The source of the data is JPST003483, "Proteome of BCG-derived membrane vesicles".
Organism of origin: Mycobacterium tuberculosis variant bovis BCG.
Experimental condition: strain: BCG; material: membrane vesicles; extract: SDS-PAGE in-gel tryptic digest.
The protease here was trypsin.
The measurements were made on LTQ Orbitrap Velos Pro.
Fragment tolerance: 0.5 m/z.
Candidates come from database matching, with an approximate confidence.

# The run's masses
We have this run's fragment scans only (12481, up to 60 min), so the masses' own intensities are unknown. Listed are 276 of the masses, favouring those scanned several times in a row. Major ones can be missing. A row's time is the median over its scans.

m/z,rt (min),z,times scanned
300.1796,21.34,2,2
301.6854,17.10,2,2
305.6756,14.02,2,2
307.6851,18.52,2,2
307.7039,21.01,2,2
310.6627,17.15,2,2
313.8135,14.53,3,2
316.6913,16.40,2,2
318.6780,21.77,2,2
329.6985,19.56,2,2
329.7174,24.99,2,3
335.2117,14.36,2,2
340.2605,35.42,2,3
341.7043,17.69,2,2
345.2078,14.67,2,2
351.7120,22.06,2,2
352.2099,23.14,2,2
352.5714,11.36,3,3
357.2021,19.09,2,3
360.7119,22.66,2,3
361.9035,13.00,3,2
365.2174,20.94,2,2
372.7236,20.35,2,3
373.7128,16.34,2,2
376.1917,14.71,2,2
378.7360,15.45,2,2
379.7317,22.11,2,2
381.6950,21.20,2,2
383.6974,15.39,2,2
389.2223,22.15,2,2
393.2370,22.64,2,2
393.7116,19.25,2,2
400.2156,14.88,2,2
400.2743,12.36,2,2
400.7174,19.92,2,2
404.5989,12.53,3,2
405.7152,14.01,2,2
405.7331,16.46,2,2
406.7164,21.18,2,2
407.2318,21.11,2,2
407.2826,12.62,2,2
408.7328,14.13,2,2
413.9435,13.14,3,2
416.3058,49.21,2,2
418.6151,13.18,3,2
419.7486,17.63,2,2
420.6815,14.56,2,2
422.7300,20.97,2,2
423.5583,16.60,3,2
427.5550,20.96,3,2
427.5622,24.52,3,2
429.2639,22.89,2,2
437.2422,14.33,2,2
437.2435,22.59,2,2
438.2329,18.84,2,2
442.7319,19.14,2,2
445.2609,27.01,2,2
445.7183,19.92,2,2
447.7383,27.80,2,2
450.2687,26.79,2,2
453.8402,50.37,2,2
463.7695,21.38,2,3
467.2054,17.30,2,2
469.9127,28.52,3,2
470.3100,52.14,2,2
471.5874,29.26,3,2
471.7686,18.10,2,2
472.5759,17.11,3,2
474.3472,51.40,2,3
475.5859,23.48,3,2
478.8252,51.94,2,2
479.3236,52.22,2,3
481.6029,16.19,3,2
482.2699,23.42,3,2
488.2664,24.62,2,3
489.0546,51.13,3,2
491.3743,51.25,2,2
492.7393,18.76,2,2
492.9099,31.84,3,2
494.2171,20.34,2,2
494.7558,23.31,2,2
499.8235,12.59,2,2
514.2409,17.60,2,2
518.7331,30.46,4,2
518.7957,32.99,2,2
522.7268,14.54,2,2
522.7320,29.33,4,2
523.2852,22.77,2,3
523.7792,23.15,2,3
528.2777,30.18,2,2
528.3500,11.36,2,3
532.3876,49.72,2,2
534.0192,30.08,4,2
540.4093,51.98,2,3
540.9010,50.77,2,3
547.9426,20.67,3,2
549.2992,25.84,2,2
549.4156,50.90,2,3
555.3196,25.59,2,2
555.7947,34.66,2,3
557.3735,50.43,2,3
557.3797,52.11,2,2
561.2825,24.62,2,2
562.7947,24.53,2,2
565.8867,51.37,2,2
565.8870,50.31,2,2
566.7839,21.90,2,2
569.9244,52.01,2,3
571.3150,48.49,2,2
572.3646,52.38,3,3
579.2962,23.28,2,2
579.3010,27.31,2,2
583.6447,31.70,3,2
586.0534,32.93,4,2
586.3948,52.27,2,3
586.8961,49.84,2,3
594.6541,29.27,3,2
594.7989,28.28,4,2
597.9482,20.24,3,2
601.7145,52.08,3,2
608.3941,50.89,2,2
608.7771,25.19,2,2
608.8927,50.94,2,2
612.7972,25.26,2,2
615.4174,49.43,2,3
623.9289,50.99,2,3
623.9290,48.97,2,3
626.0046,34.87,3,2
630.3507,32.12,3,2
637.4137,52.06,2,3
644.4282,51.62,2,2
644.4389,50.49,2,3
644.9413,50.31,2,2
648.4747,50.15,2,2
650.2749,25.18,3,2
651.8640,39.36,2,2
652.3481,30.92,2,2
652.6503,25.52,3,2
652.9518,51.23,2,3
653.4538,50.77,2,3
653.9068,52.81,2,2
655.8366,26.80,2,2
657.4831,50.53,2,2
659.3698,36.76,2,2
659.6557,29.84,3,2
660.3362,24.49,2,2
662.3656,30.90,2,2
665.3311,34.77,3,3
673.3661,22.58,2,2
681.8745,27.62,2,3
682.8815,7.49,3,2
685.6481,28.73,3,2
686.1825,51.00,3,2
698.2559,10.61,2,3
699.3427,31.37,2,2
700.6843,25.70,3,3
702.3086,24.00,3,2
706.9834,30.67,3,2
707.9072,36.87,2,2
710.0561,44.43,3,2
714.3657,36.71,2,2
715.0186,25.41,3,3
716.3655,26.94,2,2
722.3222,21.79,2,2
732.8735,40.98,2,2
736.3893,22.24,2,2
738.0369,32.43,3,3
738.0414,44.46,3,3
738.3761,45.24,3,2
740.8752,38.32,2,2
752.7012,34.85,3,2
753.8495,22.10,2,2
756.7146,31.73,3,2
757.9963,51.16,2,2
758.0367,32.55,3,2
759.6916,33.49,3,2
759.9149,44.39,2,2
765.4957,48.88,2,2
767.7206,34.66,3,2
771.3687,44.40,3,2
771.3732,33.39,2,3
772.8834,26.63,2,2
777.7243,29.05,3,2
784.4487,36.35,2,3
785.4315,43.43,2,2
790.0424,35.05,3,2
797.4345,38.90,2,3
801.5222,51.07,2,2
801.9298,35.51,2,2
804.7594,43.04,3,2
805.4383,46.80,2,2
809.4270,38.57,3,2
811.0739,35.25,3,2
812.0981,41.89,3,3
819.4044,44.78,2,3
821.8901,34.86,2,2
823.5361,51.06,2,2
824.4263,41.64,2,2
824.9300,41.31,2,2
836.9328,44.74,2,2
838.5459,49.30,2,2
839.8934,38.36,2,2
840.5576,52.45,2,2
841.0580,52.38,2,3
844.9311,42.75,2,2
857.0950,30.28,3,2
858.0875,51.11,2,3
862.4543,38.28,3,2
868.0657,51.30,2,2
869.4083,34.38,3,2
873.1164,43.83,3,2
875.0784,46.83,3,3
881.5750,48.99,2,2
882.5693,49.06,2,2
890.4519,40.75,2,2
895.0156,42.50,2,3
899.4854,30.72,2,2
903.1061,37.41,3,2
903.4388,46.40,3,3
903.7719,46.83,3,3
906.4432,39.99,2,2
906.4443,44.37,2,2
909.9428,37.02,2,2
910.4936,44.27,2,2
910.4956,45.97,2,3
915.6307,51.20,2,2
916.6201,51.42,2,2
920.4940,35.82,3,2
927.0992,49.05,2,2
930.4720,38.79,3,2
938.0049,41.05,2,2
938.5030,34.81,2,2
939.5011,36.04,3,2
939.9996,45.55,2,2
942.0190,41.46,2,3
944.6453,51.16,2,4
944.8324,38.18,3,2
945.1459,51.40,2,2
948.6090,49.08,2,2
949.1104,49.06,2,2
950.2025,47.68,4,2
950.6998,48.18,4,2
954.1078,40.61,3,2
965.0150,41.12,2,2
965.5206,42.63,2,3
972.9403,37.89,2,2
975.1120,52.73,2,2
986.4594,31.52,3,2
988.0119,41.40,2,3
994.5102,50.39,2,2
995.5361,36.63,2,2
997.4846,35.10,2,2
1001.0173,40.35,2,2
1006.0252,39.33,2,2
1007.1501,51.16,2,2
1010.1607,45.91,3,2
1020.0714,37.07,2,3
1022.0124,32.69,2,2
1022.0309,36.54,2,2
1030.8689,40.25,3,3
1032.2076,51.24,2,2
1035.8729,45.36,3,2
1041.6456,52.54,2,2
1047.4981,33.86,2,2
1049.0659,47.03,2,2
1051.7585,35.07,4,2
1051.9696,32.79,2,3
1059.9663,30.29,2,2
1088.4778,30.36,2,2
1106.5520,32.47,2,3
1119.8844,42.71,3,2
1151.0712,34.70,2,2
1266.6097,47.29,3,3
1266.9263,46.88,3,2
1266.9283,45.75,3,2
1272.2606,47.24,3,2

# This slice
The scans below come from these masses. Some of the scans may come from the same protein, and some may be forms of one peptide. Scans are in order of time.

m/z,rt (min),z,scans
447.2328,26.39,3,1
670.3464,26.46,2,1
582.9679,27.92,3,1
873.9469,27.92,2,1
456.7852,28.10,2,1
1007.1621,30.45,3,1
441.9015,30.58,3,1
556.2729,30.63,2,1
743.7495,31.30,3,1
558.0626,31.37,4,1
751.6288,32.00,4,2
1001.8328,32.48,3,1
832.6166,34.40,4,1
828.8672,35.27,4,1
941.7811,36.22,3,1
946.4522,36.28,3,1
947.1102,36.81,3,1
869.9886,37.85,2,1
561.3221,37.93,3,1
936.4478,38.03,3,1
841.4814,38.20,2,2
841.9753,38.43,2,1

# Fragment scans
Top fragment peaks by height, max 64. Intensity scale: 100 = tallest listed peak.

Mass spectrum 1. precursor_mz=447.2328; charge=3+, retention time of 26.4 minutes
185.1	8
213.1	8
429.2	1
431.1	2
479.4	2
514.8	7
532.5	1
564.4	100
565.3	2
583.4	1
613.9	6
Peptide call: LVVAAM[Oxidation]HWDGPK
Assignment confidence: probable
Also possible: none found
Assigned peaks:
  185.1 a2
  213.1 b2
  514.8 y9²⁺
  564.4 y10²⁺
  613.9 y11²⁺

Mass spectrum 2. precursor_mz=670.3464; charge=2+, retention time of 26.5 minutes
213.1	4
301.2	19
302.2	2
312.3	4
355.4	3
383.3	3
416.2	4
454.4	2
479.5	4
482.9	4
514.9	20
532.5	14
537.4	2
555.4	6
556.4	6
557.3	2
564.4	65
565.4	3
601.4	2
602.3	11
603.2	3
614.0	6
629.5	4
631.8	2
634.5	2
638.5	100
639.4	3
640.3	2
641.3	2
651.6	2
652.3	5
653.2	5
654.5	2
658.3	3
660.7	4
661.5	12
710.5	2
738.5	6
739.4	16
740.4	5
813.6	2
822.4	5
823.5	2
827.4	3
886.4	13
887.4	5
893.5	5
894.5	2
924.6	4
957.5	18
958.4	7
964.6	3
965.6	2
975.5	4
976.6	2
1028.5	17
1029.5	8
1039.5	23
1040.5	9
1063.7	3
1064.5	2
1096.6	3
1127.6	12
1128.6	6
The same neutral mass as scan 1, in a different charge state and at about the same time. Recurring here: that scan's b2, y9²⁺, y10²⁺ and y11²⁺.
Peptide call: LVVAAM[Oxidation]HWDGPK
Assignment confidence: secure
Also possible: none found
Assigned peaks:
  213.1 b2
  301.2 y3
  312.3 b3
  355.4 a4
  383.3 b4
  416.2 y4
  454.4 b5
  514.9 y9²⁺
  564.4 y10²⁺
  601.4 b6
  602.3 y5
  603.2 y5+i
  614.0 y11²⁺
  661.5 parent-H2O²⁺
  738.5 b7
  739.4 y6
  740.4 y6+i
  886.4 y7
  887.4 y7+i
  924.6 b8
  957.5 y8
  958.4 y8+i
  1028.5 y9
  1029.5 y9+i
  1039.5 b9
  1040.5 b9+i
  1096.6 b10
  1127.6 y10
  1128.6 y10+i

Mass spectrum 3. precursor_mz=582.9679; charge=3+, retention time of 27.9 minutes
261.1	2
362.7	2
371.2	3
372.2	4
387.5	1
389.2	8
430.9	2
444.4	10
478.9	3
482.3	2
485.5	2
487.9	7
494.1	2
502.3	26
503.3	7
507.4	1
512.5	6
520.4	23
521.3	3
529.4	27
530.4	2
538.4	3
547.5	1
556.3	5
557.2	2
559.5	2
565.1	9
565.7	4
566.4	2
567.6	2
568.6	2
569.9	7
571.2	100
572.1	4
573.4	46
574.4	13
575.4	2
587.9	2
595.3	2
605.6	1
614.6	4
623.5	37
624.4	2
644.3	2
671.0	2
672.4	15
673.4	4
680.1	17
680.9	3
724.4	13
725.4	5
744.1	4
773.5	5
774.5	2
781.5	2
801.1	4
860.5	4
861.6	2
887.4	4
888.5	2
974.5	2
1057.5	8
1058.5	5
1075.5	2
Peptide call: HLAC[Carbamidomethyl]LEYSTVAIQNK
Assignment confidence: secure
Also possible: none found
Assigned peaks:
  261.1 y2
  362.7 b6²⁺
  371.2 y3-H2O
  372.2 y3-NH3
  389.2 y3
  430.9 y8²⁺
  444.4 b7²⁺
  487.9 b8²⁺
  502.3 y4
  512.5 y9²⁺
  529.4 b9-H2O²⁺
  538.4 b9²⁺
  556.3 y5-NH3
  557.2 y5-NH3+i
  573.4 y5
  574.4 y5+i
  595.3 b5
  623.5 b11²⁺
  672.4 y6
  673.4 y6+i
  680.1 b12²⁺
  724.4 b6
  725.4 b6+i
  744.1 b13²⁺
  773.5 y7
  774.5 y7+i
  801.1 b14²⁺
  860.5 y8
  861.6 y8+i
  887.4 b7
  888.5 b7+i
  974.5 b8
  1057.5 b9-H2O
  1058.5 b9-H2O+i
  1075.5 b9

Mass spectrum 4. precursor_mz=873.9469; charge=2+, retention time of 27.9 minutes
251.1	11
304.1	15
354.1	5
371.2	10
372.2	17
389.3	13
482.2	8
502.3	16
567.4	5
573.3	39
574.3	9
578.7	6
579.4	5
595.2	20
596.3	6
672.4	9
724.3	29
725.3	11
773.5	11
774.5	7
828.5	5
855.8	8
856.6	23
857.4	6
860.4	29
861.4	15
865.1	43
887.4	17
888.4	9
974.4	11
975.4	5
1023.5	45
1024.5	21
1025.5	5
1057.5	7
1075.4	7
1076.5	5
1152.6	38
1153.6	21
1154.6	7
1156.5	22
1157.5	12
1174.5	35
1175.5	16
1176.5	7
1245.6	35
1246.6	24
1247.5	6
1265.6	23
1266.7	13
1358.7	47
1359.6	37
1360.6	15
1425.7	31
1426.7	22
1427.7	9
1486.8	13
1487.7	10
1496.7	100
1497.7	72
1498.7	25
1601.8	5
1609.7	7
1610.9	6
Same neutral mass as scan 3, in a different charge state and at about the same time. Shared peaks include scan 3's b8, b9, y3, y4, y5, y6, y7 and y8.
Peptide call: HLAC[Carbamidomethyl]LEYSTVAIQNK
Assignment confidence: secure
Also possible: none found
Assigned peaks:
  251.1 b2
  304.1 b3-H2O
  371.2 y3-H2O
  372.2 y3-NH3
  389.3 y3
  482.2 b4
  502.3 y4
  567.4 a5
  573.3 y5
  574.3 y5+i
  595.2 b5
  596.3 b5+i
  672.4 y6
  724.3 b6
  725.3 b6+i
  773.5 y7
  774.5 y7+i
  860.4 y8
  861.4 y8+i
  865.1 parent-H2O²⁺
  887.4 b7
  888.4 b7+i
  974.4 b8
  975.4 b8+i
  1023.5 y9
  1024.5 y9+i
  1057.5 b9-H2O
  1075.4 b9
  1076.5 b9+i
  1152.6 y10
  1153.6 y10+i
  1156.5 b10-H2O
  1157.5 b10-H2O+i
  1174.5 b10
  1175.5 b10+i
  1245.6 b11
  1246.6 b11+i
  1265.6 y11
  1266.7 y11+i
  1358.7 b12
  1359.6 b12+i
  1425.7 y12
  1426.7 y12+i
  1486.8 b13
  1487.7 b13+i
  1496.7 y13
  1497.7 y13+i
  1609.7 y14
  1610.9 y14+i

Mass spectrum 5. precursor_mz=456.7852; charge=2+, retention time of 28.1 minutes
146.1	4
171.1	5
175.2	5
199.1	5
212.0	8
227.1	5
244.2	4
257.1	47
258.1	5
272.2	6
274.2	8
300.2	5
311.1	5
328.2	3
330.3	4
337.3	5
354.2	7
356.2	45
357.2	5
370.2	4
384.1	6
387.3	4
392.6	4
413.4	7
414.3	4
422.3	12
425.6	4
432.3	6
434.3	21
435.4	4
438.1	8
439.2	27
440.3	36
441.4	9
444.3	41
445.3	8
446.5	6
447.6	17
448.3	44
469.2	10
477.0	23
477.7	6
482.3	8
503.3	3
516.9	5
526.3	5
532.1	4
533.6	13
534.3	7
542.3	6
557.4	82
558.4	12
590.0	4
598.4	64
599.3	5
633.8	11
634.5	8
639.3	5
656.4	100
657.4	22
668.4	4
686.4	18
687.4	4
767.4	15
Peptide call: [Carbamidomethyl]-AQVIGLVR
Assignment confidence: probable
Also possible: none found
Assigned peaks:
  175.2 y1
  257.1 b2
  274.2 y2
  328.2 a3
  356.2 b3
  357.2 b3+i
  370.2 y3-NH3
  387.3 y3
  444.3 y4
  445.3 y4+i
  447.6 parent-H2O²⁺
  469.2 b4
  526.3 b5
  557.4 y5
  558.4 y5+i
  639.3 b6
  656.4 y6
  657.4 y6+i
  767.4 y7-NH3

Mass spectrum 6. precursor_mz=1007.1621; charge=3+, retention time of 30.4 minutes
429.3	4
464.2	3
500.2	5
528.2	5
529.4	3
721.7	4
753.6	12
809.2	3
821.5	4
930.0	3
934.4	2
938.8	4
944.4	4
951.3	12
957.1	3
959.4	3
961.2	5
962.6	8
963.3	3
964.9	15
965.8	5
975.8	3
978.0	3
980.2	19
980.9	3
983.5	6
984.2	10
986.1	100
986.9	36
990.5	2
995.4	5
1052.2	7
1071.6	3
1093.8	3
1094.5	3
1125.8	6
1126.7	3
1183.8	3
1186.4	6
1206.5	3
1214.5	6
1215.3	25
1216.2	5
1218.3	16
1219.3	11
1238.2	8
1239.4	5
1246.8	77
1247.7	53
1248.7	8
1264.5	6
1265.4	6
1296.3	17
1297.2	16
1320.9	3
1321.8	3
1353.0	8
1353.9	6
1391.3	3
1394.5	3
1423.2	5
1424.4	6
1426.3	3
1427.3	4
Peptide call: APM[Dioxidation]LVGGQMLNLQEPSHLHIM[Oxidation]GEVVDR
Assignment confidence: outside chance
Also possible: APMLVGGQM[Dioxidation]LNLQEPSHLHIM[Oxidation]GEVVDR [outside chance]
These differ only in where the modification sits.
Assigned peaks, taking the likeliest candidate:
  753.6 y13²⁺
  821.5 y7
  934.4 y8
  938.8 y16²⁺
  951.3 y25³⁺
  1052.2 y18²⁺
  1071.6 y9
  1321.8 y11
  1423.2 b26²⁺
  1426.3 y25²⁺

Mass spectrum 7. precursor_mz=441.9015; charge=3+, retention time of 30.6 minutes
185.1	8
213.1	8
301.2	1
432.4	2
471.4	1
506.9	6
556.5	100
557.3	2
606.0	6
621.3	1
Compared with scan 1, this peptide measures about 15.99 Da lighter. The peaks in common include that scan's b2. Shifted by that mass, divided by the ion's charge: that scan's y9²⁺ to 506.9, y10²⁺ to 556.5, y11²⁺ to 606.0.
Peptide call: LVVAAMHWDGPK
Assignment confidence: probable
Also possible: none found
Assigned peaks:
  185.1 a2
  213.1 b2
  301.2 y3
  506.9 y9²⁺
  556.5 y10²⁺
  606.0 y11²⁺

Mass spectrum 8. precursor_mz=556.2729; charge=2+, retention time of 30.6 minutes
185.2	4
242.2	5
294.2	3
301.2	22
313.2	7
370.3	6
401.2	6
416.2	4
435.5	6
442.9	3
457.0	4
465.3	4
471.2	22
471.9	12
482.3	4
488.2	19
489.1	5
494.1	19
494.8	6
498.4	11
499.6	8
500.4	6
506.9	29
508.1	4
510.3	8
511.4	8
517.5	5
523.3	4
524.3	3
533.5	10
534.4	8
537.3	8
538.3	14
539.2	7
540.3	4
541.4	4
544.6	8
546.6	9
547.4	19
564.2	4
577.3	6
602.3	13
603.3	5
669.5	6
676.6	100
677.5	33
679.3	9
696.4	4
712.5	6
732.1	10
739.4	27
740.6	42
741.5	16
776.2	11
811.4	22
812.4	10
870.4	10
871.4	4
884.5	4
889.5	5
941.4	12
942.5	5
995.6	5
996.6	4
Relative to scan 2, the neutral mass is about 228.15 Da lighter. The peaks in common include that scan's y3, y4, y5 and y6. Shifted by that mass: that scan's b7 to 510.3 (b5 here), b8 to 696.4 (b6 here), b9 to 811.4 (b7 here).
Peptide call: VAAMHWDGPK
Assignment confidence: secure
Also possible: none found
Assigned peaks:
  242.2 b3
  301.2 y3
  370.3 y6²⁺
  416.2 y4
  471.2 y8²⁺
  482.3 a5
  506.9 y9²⁺
  510.3 b5
  547.4 parent-H2O²⁺
  602.3 y5
  603.3 y5+i
  696.4 b6
  739.4 y6
  811.4 b7
  812.4 b7+i
  870.4 y7
  871.4 y7+i
  941.4 y8
  942.5 y8+i

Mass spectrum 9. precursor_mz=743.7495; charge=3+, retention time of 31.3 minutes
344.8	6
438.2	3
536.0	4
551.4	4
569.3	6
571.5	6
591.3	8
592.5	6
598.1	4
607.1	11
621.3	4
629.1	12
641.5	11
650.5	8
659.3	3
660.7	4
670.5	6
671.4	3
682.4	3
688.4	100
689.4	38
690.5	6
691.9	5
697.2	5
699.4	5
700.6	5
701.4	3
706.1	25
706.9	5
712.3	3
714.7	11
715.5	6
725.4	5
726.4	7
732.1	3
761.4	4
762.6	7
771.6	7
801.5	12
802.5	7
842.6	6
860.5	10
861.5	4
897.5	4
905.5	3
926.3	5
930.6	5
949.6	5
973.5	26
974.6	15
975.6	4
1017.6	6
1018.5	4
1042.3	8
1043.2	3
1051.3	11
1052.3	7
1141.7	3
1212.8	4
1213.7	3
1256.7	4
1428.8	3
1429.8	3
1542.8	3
Peptide call: KSYPDAVVLPAASELPPPLHK
Assignment confidence: secure
Also possible: none found
Assigned peaks:
  344.8 y6²⁺
  591.3 b5 or y5
  607.1 b12²⁺
  629.1 y12²⁺
  641.5 b13-H2O²⁺
  650.5 b13²⁺
  670.5 y6-H2O
  688.4 y6
  689.4 y6+i
  706.1 b14-H2O²⁺
  714.7 b14²⁺
  761.4 b7
  771.6 b15²⁺
  801.5 y7
  802.5 y7+i
  860.5 b8
  861.5 b8+i
  930.6 y8
  973.5 b9 or b19²⁺
  1017.6 y9
  1018.5 y9+i
  1042.3 b20²⁺ or y20-H2O²⁺
  1051.3 y20²⁺
  1141.7 b11
  1212.8 b12
  1213.7 b12+i
  1256.7 y12
  1428.8 b14
  1429.8 b14+i

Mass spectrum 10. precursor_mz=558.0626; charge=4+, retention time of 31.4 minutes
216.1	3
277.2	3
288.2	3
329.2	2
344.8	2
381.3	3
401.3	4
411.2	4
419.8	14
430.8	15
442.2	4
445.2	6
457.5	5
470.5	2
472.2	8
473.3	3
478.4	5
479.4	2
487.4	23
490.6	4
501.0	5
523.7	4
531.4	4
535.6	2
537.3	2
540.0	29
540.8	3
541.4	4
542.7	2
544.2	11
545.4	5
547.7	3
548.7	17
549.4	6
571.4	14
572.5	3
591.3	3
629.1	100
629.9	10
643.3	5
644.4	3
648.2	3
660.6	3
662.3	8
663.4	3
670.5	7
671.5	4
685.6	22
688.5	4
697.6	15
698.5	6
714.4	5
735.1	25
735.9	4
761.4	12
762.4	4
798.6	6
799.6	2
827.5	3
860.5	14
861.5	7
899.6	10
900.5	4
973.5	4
The same neutral mass as scan 9, in a different charge state and at about the same time. Shared peaks include scan 9's b7, b8, y6 and y12²⁺.
Peptide call: KSYPDAVVLPAASELPPPLHK
Assignment confidence: secure
Also possible: none found
Assigned peaks:
  216.1 b2
  419.8 y12³⁺
  430.8 b8²⁺
  487.4 b9²⁺
  571.4 b11²⁺ or y11-H2O²⁺
  629.1 y12²⁺
  662.3 b6
  663.4 b6+i
  685.6 y13²⁺
  688.5 y6
  735.1 y14²⁺
  761.4 b7
  762.4 b7+i
  860.5 b8
  861.5 b8+i

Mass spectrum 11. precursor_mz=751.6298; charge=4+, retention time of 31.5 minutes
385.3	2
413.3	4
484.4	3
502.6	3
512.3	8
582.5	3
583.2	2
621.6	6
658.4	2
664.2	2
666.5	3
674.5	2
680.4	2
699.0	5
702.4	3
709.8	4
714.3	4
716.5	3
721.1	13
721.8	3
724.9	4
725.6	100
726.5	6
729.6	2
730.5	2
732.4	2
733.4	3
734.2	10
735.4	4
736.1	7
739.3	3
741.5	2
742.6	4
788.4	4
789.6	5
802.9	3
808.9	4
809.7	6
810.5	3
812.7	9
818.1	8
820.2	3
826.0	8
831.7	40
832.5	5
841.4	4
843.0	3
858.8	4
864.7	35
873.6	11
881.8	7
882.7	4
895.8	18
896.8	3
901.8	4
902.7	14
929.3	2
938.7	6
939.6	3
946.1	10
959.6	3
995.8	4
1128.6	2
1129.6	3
Peptide call: APMLVGGQM[Oxidation]LNLQEPSHLHIM[Oxidation]GEVVDR
Assignment confidence: probable
Also possible: none found
Assigned peaks:
  413.3 b4
  512.3 b5
  674.5 y6
  812.7 y21³⁺
  831.7 y22³⁺
  864.7 y23³⁺
  946.1 y25³⁺
  1128.6 b11

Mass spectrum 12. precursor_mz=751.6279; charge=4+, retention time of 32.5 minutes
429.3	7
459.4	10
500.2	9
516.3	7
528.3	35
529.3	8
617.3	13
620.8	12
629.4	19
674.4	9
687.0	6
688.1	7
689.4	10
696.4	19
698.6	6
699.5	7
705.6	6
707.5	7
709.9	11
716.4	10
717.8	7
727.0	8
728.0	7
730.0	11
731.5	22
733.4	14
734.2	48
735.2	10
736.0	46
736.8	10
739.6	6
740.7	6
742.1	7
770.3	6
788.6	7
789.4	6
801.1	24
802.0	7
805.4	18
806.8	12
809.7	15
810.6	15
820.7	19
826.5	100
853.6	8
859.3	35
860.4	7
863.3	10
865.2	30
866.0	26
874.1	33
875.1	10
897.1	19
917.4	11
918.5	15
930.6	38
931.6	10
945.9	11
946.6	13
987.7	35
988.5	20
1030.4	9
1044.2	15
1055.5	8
Peptide call: APM[Oxidation]LVGGQM[Oxidation]LNLQEPSHLHIMGEVVDR
Assignment confidence: secure
Also possible: none found
Assigned peaks:
  429.3 b4
  528.3 b5
  529.3 b5+i
  617.3 y5
  674.4 y6
  770.3 b8
  805.4 y7
  826.5 y22³⁺
  859.3 y23³⁺
  874.1 y15²⁺
  897.1 y24³⁺
  917.4 b9
  918.5 y8
  930.6 y16²⁺
  987.7 y17²⁺
  1030.4 b10
  1044.2 y18²⁺
  1055.5 y9

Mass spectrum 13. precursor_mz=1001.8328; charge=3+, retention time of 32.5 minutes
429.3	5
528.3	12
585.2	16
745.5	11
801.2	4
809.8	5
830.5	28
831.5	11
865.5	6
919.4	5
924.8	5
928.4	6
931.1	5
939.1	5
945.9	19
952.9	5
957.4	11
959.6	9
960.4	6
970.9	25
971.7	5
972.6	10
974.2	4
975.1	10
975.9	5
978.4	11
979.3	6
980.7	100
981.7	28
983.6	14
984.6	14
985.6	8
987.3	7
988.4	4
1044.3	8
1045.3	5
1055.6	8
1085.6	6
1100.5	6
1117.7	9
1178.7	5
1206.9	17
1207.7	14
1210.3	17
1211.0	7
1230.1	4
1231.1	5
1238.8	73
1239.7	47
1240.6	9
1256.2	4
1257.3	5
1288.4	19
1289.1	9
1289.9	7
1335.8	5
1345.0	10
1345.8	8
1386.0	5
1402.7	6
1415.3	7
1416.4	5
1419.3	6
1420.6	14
The same neutral mass as scan 12, in a different charge state and at about the same time. The peaks in common include scan 12's b4, b5 and y9.
Peptide call: APM[Oxidation]LVGGQM[Oxidation]LNLQEPSHLHIMGEVVDR
Assignment confidence: secure
Also possible: none found
Assigned peaks:
  429.3 b4
  528.3 b5
  585.2 b6
  745.5 y13²⁺ or y19³⁺
  809.8 y14²⁺
  945.9 y25³⁺
  975.1 b18²⁺
  978.4 y26³⁺ or y17-H2O²⁺
  1055.6 y9
  1117.7 y19²⁺
  1210.3 y21²⁺
  1238.8 y22²⁺
  1288.4 y23²⁺
  1345.0 y24²⁺
  1415.3 b26²⁺

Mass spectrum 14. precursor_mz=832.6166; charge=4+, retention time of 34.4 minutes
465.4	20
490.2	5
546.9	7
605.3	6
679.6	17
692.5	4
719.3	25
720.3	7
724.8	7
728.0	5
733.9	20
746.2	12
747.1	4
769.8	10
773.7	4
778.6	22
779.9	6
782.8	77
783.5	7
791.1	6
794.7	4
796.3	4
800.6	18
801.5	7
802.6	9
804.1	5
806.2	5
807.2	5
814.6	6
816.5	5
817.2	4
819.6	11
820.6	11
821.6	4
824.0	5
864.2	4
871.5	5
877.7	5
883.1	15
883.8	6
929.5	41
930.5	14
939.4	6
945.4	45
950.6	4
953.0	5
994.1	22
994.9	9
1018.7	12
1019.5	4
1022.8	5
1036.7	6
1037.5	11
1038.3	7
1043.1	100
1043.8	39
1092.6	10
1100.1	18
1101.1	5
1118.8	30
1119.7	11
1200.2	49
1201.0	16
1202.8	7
Peptide call: SIFM[Oxidation]WTAAPHAEYDHDFAEYPLNDNNSR
Assignment confidence: secure
Also possible: none found
Assigned peaks:
  465.4 y8²⁺
  490.2 y4
  605.3 y5
  719.3 y6
  720.3 y6+i
  746.2 b19³⁺
  769.8 y19³⁺
  800.6 b20³⁺
  883.1 y23³⁺
  929.5 y8
  930.5 y8+i
  945.4 y24³⁺ or b16²⁺
  1018.7 b17²⁺
  1043.1 y26³⁺
  1092.6 y9
  1118.8 b19²⁺
  1200.2 b20²⁺
  1202.8 y20²⁺

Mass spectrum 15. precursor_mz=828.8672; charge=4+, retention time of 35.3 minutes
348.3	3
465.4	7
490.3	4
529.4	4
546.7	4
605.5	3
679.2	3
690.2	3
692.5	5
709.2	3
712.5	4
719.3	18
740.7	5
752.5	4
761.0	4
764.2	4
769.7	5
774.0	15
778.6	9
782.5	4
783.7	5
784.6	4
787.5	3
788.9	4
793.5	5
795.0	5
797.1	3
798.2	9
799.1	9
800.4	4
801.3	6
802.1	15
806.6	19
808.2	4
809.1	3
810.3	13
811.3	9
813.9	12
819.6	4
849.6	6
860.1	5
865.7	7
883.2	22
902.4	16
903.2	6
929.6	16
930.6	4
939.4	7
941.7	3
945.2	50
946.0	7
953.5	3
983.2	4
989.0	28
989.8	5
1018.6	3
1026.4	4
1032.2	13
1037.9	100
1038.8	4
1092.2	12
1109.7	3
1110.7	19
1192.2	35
Peptide call: SIFMWTAAPHAEYDHDFAEYPLNDNNSR via the M+1 peak
Assignment confidence: probable
Also possible: none found
Assigned peaks:
  348.3 b3
  490.3 y4
  719.3 y6
  802.1 b14-H2O²⁺ or y20³⁺
  883.2 y23³⁺
  929.6 y8
  930.6 y8+i
  945.2 y24³⁺
  989.0 y25³⁺
  1037.9 y26³⁺
  1110.7 b19²⁺
  1192.2 b20²⁺

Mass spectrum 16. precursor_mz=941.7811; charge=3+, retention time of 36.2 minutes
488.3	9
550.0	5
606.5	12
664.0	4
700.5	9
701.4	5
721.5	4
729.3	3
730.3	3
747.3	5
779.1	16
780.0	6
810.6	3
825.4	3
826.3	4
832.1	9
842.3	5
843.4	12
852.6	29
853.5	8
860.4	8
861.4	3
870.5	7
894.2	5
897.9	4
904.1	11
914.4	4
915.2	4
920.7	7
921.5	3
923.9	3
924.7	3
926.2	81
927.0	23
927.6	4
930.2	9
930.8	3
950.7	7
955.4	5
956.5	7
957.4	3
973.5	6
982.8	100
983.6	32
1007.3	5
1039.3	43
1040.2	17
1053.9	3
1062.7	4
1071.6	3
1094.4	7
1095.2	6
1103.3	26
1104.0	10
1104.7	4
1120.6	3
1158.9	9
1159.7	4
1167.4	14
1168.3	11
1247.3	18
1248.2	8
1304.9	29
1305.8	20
Peptide call: NTDC[Carbamidomethyl]QQILFM[Oxidation]DDDIRLEPDSILR
Assignment confidence: secure
Also possible: none found
Assigned peaks:
  488.3 y4
  606.5 y10²⁺
  664.0 y11²⁺
  700.5 y6
  701.4 y6+i
  721.5 y12²⁺
  729.3 b6-H2O
  747.3 b6
  779.1 y13²⁺
  832.1 y20³⁺
  842.3 b7-H2O
  843.4 b7-NH3 or y14-H2O²⁺
  852.6 y14²⁺
  860.4 b7
  861.4 b7+i
  904.1 y22³⁺
  926.2 y15²⁺
  956.5 b8-NH3
  957.4 b8-NH3+i
  982.8 y16²⁺
  1039.3 y17²⁺
  1062.7 b17²⁺
  1103.3 y18²⁺
  1120.6 b9
  1167.4 y19²⁺
  1247.3 y20²⁺
  1304.9 y21²⁺

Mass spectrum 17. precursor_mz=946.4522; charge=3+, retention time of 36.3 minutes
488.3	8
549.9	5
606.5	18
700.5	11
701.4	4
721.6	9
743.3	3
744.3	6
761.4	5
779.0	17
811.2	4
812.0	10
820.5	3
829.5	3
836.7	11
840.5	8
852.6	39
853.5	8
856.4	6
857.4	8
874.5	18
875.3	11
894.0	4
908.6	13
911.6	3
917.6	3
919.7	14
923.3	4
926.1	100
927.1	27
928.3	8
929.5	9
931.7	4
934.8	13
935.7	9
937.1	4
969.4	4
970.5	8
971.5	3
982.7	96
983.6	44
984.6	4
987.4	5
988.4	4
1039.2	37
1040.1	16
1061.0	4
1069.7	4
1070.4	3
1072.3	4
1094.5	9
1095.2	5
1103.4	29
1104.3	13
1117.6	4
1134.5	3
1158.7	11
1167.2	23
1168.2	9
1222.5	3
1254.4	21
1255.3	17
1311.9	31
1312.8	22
Relative to scan 16, this peptide measures about 14.01 Da heavier. The peaks in common include scan 16's y10²⁺, y12²⁺, y13²⁺, y14²⁺, y15²⁺, y16²⁺, y17²⁺ and y18²⁺. Shifted by that mass, divided by the ion's charge: that scan's b6 to 761.4, b7 to 874.5, b9 to 1134.5, b17²⁺ to 1069.7, y20²⁺ to 1254.4.
Peptide call: NTDC[Propionamide]QQILFM[Oxidation]DDDIRLEPDSILR
Assignment confidence: favoured
Also possible: none found
Assigned peaks:
  488.3 y4
  549.9 y9²⁺
  606.5 y10²⁺
  700.5 y6
  701.4 y6+i
  721.6 y12²⁺
  743.3 b6-H2O
  744.3 b6-NH3
  761.4 b6
  779.0 y13²⁺
  829.5 y7
  836.7 y20³⁺
  852.6 y14²⁺
  856.4 b7-H2O
  857.4 b7-NH3
  874.5 b7
  875.3 b7+i
  908.6 y22³⁺
  926.1 y15²⁺
  969.4 b8-H2O
  970.5 b8-NH3
  971.5 b8-NH3+i
  982.7 y16²⁺
  987.4 b8
  988.4 b8+i
  1039.2 y17²⁺
  1069.7 b17²⁺
  1103.4 y18²⁺
  1117.6 b9-NH3
  1134.5 b9
  1254.4 y20²⁺
  1311.9 y21²⁺

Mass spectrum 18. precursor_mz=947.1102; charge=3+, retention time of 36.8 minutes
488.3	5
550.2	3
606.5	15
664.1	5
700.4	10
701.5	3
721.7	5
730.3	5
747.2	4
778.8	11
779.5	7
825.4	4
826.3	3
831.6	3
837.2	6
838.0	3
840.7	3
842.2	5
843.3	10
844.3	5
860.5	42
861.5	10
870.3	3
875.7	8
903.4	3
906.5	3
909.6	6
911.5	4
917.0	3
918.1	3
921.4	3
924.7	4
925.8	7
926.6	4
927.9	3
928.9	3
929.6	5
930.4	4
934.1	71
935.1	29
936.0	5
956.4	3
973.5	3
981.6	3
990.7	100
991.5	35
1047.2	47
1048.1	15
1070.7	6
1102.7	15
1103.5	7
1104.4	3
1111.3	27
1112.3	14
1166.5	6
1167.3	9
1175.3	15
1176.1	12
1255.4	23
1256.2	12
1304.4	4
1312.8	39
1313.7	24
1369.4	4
Relative to scan 16, the neutral mass is about 15.99 Da heavier. Recurring here: scan 16's b6, y4, y6, y10²⁺, y11²⁺ and y13²⁺. Shifted by that mass, divided by the ion's charge: that scan's b17²⁺ to 1070.7, y15²⁺ to 934.1, y16²⁺ to 990.7, y17²⁺ to 1047.2, y18²⁺ to 1111.3.
Peptide call: NTDC[Carbamidomethyl]QQILFM[Dioxidation]DDDIRLEPDSILR
Assignment confidence: probable
Also possible: none found
Assigned peaks:
  488.3 y4
  606.5 y10²⁺
  664.1 y11²⁺
  700.4 y6
  701.5 y6+i
  730.3 b6-NH3
  747.2 b6
  778.8 y13²⁺
  843.3 b7-NH3
  844.3 b7-NH3+i
  860.5 y14²⁺ or b7
  875.7 y21³⁺
  934.1 y15²⁺
  956.4 b8-NH3
  973.5 b8
  990.7 y16²⁺
  1047.2 y17²⁺
  1070.7 b17²⁺
  1111.3 y18²⁺
  1175.3 y19²⁺
  1255.4 y20²⁺
  1312.8 y21²⁺

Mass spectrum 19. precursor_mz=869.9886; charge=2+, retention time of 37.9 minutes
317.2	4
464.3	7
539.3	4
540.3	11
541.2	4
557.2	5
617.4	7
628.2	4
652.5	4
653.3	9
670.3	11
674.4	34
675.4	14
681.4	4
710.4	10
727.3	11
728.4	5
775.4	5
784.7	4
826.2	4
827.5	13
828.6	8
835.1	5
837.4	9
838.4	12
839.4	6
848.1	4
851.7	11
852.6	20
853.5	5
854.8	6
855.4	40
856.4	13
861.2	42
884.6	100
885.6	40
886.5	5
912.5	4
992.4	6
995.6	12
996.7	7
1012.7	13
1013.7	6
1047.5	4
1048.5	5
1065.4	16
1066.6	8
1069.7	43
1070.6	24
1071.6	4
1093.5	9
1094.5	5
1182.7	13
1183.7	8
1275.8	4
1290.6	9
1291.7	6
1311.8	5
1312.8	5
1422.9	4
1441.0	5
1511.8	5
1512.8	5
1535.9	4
Peptide call: unassigned

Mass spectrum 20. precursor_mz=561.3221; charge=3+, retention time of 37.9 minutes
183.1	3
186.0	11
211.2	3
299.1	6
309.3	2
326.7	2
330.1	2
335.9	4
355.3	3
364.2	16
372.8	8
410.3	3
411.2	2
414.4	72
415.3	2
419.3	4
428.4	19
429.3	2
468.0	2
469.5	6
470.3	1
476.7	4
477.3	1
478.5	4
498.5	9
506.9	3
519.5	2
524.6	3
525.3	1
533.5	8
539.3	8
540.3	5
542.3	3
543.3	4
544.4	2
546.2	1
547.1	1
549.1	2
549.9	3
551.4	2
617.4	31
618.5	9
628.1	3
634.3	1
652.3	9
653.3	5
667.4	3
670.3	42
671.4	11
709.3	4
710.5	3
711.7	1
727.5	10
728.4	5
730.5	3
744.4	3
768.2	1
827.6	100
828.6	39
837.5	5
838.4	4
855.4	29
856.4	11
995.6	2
Peptide call: QVAEELGQPLPLFIK
Assignment confidence: secure
Also possible: none found
Assigned peaks:
  211.2 b2-NH3
  299.1 b3
  355.3 b7-H2O²⁺
  364.2 b7²⁺
  410.3 b4-H2O
  414.4 y7²⁺
  419.3 b8-H2O²⁺
  428.4 b8²⁺ or b4
  478.5 y8²⁺
  498.5 y9-NH3²⁺
  506.9 y9²⁺
  533.5 b10²⁺
  539.3 b5-H2O
  617.4 y5
  618.5 y5+i
  628.1 y11²⁺
  652.3 b6-H2O
  670.3 b6
  671.4 b6+i
  727.5 b7
  728.4 b7+i
  730.5 y6
  827.6 y7
  828.6 y7+i
  837.5 b8-H2O
  855.4 b8
  856.4 b8+i

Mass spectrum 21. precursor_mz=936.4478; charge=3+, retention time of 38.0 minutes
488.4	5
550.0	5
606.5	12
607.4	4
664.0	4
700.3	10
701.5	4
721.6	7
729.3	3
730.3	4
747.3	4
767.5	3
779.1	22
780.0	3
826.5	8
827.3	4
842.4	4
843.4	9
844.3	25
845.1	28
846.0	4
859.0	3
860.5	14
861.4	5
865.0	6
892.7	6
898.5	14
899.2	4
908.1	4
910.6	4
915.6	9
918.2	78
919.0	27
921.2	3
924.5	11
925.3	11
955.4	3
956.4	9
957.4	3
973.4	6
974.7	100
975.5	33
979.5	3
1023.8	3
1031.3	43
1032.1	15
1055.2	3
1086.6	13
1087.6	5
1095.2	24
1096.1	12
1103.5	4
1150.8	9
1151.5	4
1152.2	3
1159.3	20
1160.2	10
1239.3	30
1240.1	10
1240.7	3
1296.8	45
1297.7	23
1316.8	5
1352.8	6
Relative to scan 16, this peptide measures about 16.00 Da lighter. Shared peaks include that scan's b6, b7, y4, y6, y11²⁺, y12²⁺ and y13²⁺. Shifted by that mass, divided by the ion's charge: scan 16's y14²⁺ to 844.3, y15²⁺ to 918.2, y16²⁺ to 974.7, y17²⁺ to 1031.3, y18²⁺ to 1095.2.
Peptide call: NTDC[Carbamidomethyl]QQILFMDDDIRLEPDSILR
Assignment confidence: secure
Also possible: none found
Assigned peaks:
  488.4 y4
  550.0 y9²⁺
  606.5 y10²⁺ or y15-H2O³⁺
  664.0 y11²⁺
  700.3 y6
  701.5 y6+i
  721.6 y12²⁺
  729.3 b6-H2O
  747.3 b6
  779.1 y13²⁺
  826.5 y20³⁺
  842.4 b7-H2O
  843.4 b7-NH3
  844.3 y14²⁺
  860.5 b7
  861.4 b7+i
  898.5 y22³⁺
  918.2 y15²⁺
  924.5 y8-H2O or b15-H2O²⁺
  955.4 b8-H2O
  956.4 b8-NH3
  957.4 b8-NH3+i
  973.4 b8
  974.7 y16²⁺
  1031.3 y17²⁺
  1095.2 y18²⁺
  1159.3 y19²⁺
  1239.3 y20²⁺
  1296.8 y21²⁺

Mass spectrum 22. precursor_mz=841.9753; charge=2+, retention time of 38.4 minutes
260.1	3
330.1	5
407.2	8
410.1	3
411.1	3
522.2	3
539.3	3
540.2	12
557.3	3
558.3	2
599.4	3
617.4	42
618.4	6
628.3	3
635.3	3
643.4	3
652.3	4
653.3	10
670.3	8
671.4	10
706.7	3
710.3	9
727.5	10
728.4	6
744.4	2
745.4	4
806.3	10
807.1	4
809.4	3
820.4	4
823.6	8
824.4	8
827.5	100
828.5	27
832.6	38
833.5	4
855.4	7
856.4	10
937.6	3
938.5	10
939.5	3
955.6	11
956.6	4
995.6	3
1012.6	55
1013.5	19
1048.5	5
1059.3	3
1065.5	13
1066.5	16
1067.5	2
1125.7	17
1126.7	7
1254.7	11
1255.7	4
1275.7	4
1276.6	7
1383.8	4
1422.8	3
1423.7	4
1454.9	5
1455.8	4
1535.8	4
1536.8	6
Peptide call: QVAEELGQPLPLFIK via the M+1 peak
Assignment confidence: favoured
Also possible: QVAEELGQ[Deamidated]PLPLFIK [outside chance]
Assigned peaks, taking the likeliest candidate:
  260.1 y2
  407.2 y3
  410.1 b4-H2O
  411.1 b4-NH3
  539.3 b5-H2O
  540.2 b5-NH3
  557.3 b5
  599.4 y5-H2O
  617.4 y5
  618.4 y5+i
  652.3 b6-H2O
  653.3 b6-NH3
  670.3 b6
  710.3 b7-NH3
  827.5 y7
  828.5 y7+i
  832.6 parent-H2O²⁺
  855.4 b8
  937.6 y8-H2O
  938.5 y8-NH3
  939.5 y8-NH3+i
  955.6 y8
  956.6 y8+i
  995.6 y9-NH3
  1012.6 y9
  1013.5 y9+i
  1048.5 b10-NH3
  1065.5 b10
  1125.7 y10
  1126.7 y10+i
  1254.7 y11
  1255.7 y11+i
  1275.7 b12
  1383.8 y12
  1422.8 b13
  1454.9 y13
  1455.8 y13+i
  1536.8 y14-NH3

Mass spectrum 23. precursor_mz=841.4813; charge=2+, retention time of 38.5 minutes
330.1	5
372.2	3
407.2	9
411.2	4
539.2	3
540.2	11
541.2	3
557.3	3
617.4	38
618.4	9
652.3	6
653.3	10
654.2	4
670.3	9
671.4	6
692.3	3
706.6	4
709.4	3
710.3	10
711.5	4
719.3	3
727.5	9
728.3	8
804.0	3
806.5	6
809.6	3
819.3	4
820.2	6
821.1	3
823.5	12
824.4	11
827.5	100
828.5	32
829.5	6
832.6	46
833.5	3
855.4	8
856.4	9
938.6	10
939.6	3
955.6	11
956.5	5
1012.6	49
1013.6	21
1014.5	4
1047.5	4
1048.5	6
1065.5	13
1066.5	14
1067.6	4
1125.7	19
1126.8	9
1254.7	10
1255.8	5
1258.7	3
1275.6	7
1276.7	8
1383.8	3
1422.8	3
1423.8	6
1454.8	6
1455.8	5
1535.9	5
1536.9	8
Same neutral mass as scan 20, at another charge. The peaks in common include that scan's b6, b7, b8, y5 and y7.
Peptide call: QVAEELGQPLPLFIK
Assignment confidence: secure
Also possible: none found
Assigned peaks:
  407.2 y3
  411.2 b4-NH3
  539.2 b5-H2O
  540.2 b5-NH3
  541.2 b5-NH3+i
  557.3 b5
  617.4 y5
  618.4 y5+i
  652.3 b6-H2O
  653.3 b6-NH3
  654.2 b6-NH3+i
  670.3 b6
  692.3 y12²⁺
  709.4 b7-H2O
  710.3 b7-NH3
  711.5 b7-NH3+i
  727.5 b7
  827.5 y7
  828.5 y7+i
  832.6 parent-H2O²⁺
  855.4 b8
  938.6 y8-NH3
  939.6 y8-NH3+i
  955.6 y8
  956.5 y8+i
  1012.6 y9
  1013.6 y9+i
  1047.5 b10-H2O
  1048.5 b10-NH3
  1065.5 b10
  1125.7 y10
  1126.8 y10+i
  1254.7 y11
  1255.8 y11+i
  1258.7 b12-NH3
  1275.6 b12
  1383.8 y12
  1422.8 b13
  1454.8 y13
  1455.8 y13+i
  1536.9 y14-NH3

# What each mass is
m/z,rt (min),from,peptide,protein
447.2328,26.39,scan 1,LVVAAM[Oxidation]HWDGPK,glfT2
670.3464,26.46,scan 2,LVVAAM[Oxidation]HWDGPK,glfT2
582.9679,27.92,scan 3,HLAC[Carbamidomethyl]LEYSTVAIQNK,glfT2
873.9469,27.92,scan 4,HLAC[Carbamidomethyl]LEYSTVAIQNK,glfT2
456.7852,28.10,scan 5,[Carbamidomethyl]-AQVIGLVR,glfT2
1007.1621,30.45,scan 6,APM[Dioxidation]LVGGQMLNLQEPSHLHIM[Oxidation]GEVVDR (only a guess),"glfT2, if the peptide is right"
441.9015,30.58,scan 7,LVVAAMHWDGPK,glfT2
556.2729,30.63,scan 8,VAAMHWDGPK,glfT2
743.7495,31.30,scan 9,KSYPDAVVLPAASELPPPLHK,glfT2
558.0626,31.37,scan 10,KSYPDAVVLPAASELPPPLHK,glfT2
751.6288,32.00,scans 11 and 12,APM[Oxidation]LVGGQM[Oxidation]LNLQEPSHLHIMGEVVDR,glfT2
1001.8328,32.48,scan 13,APM[Oxidation]LVGGQM[Oxidation]LNLQEPSHLHIMGEVVDR,glfT2
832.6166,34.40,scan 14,SIFM[Oxidation]WTAAPHAEYDHDFAEYPLNDNNSR,glfT2
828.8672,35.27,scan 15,SIFMWTAAPHAEYDHDFAEYPLNDNNSR via the M+1 peak,glfT2
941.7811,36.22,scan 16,NTDC[Carbamidomethyl]QQILFM[Oxidation]DDDIRLEPDSILR,glfT2
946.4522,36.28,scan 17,NTDC[Propionamide]QQILFM[Oxidation]DDDIRLEPDSILR (uncertain),"glfT2, if the peptide is right"
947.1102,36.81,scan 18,NTDC[Carbamidomethyl]QQILFM[Dioxidation]DDDIRLEPDSILR,glfT2
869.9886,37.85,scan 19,not assigned,-
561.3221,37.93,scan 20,QVAEELGQPLPLFIK,glfT2
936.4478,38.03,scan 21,NTDC[Carbamidomethyl]QQILFMDDDIRLEPDSILR,glfT2
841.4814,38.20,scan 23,QVAEELGQPLPLFIK,glfT2
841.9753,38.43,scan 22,QVAEELGQPLPLFIK via the M+1 peak (modification uncertain),glfT2

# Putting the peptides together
- Scans 1, 2, 3, 4, 5, 7, 8, 9, 10, 11, 12, 13, 14, 15, 16, 18, 20, 21, 22 and 23: 9 peptides of Galactofuranosyltransferase GlfT2 (glfT2, O53585). These scans cover residues 246-268, 278-332, 355-369, 418-437, 446-460 and 488-508 of its 637 residues. Scans 6 and 17 may belong here too.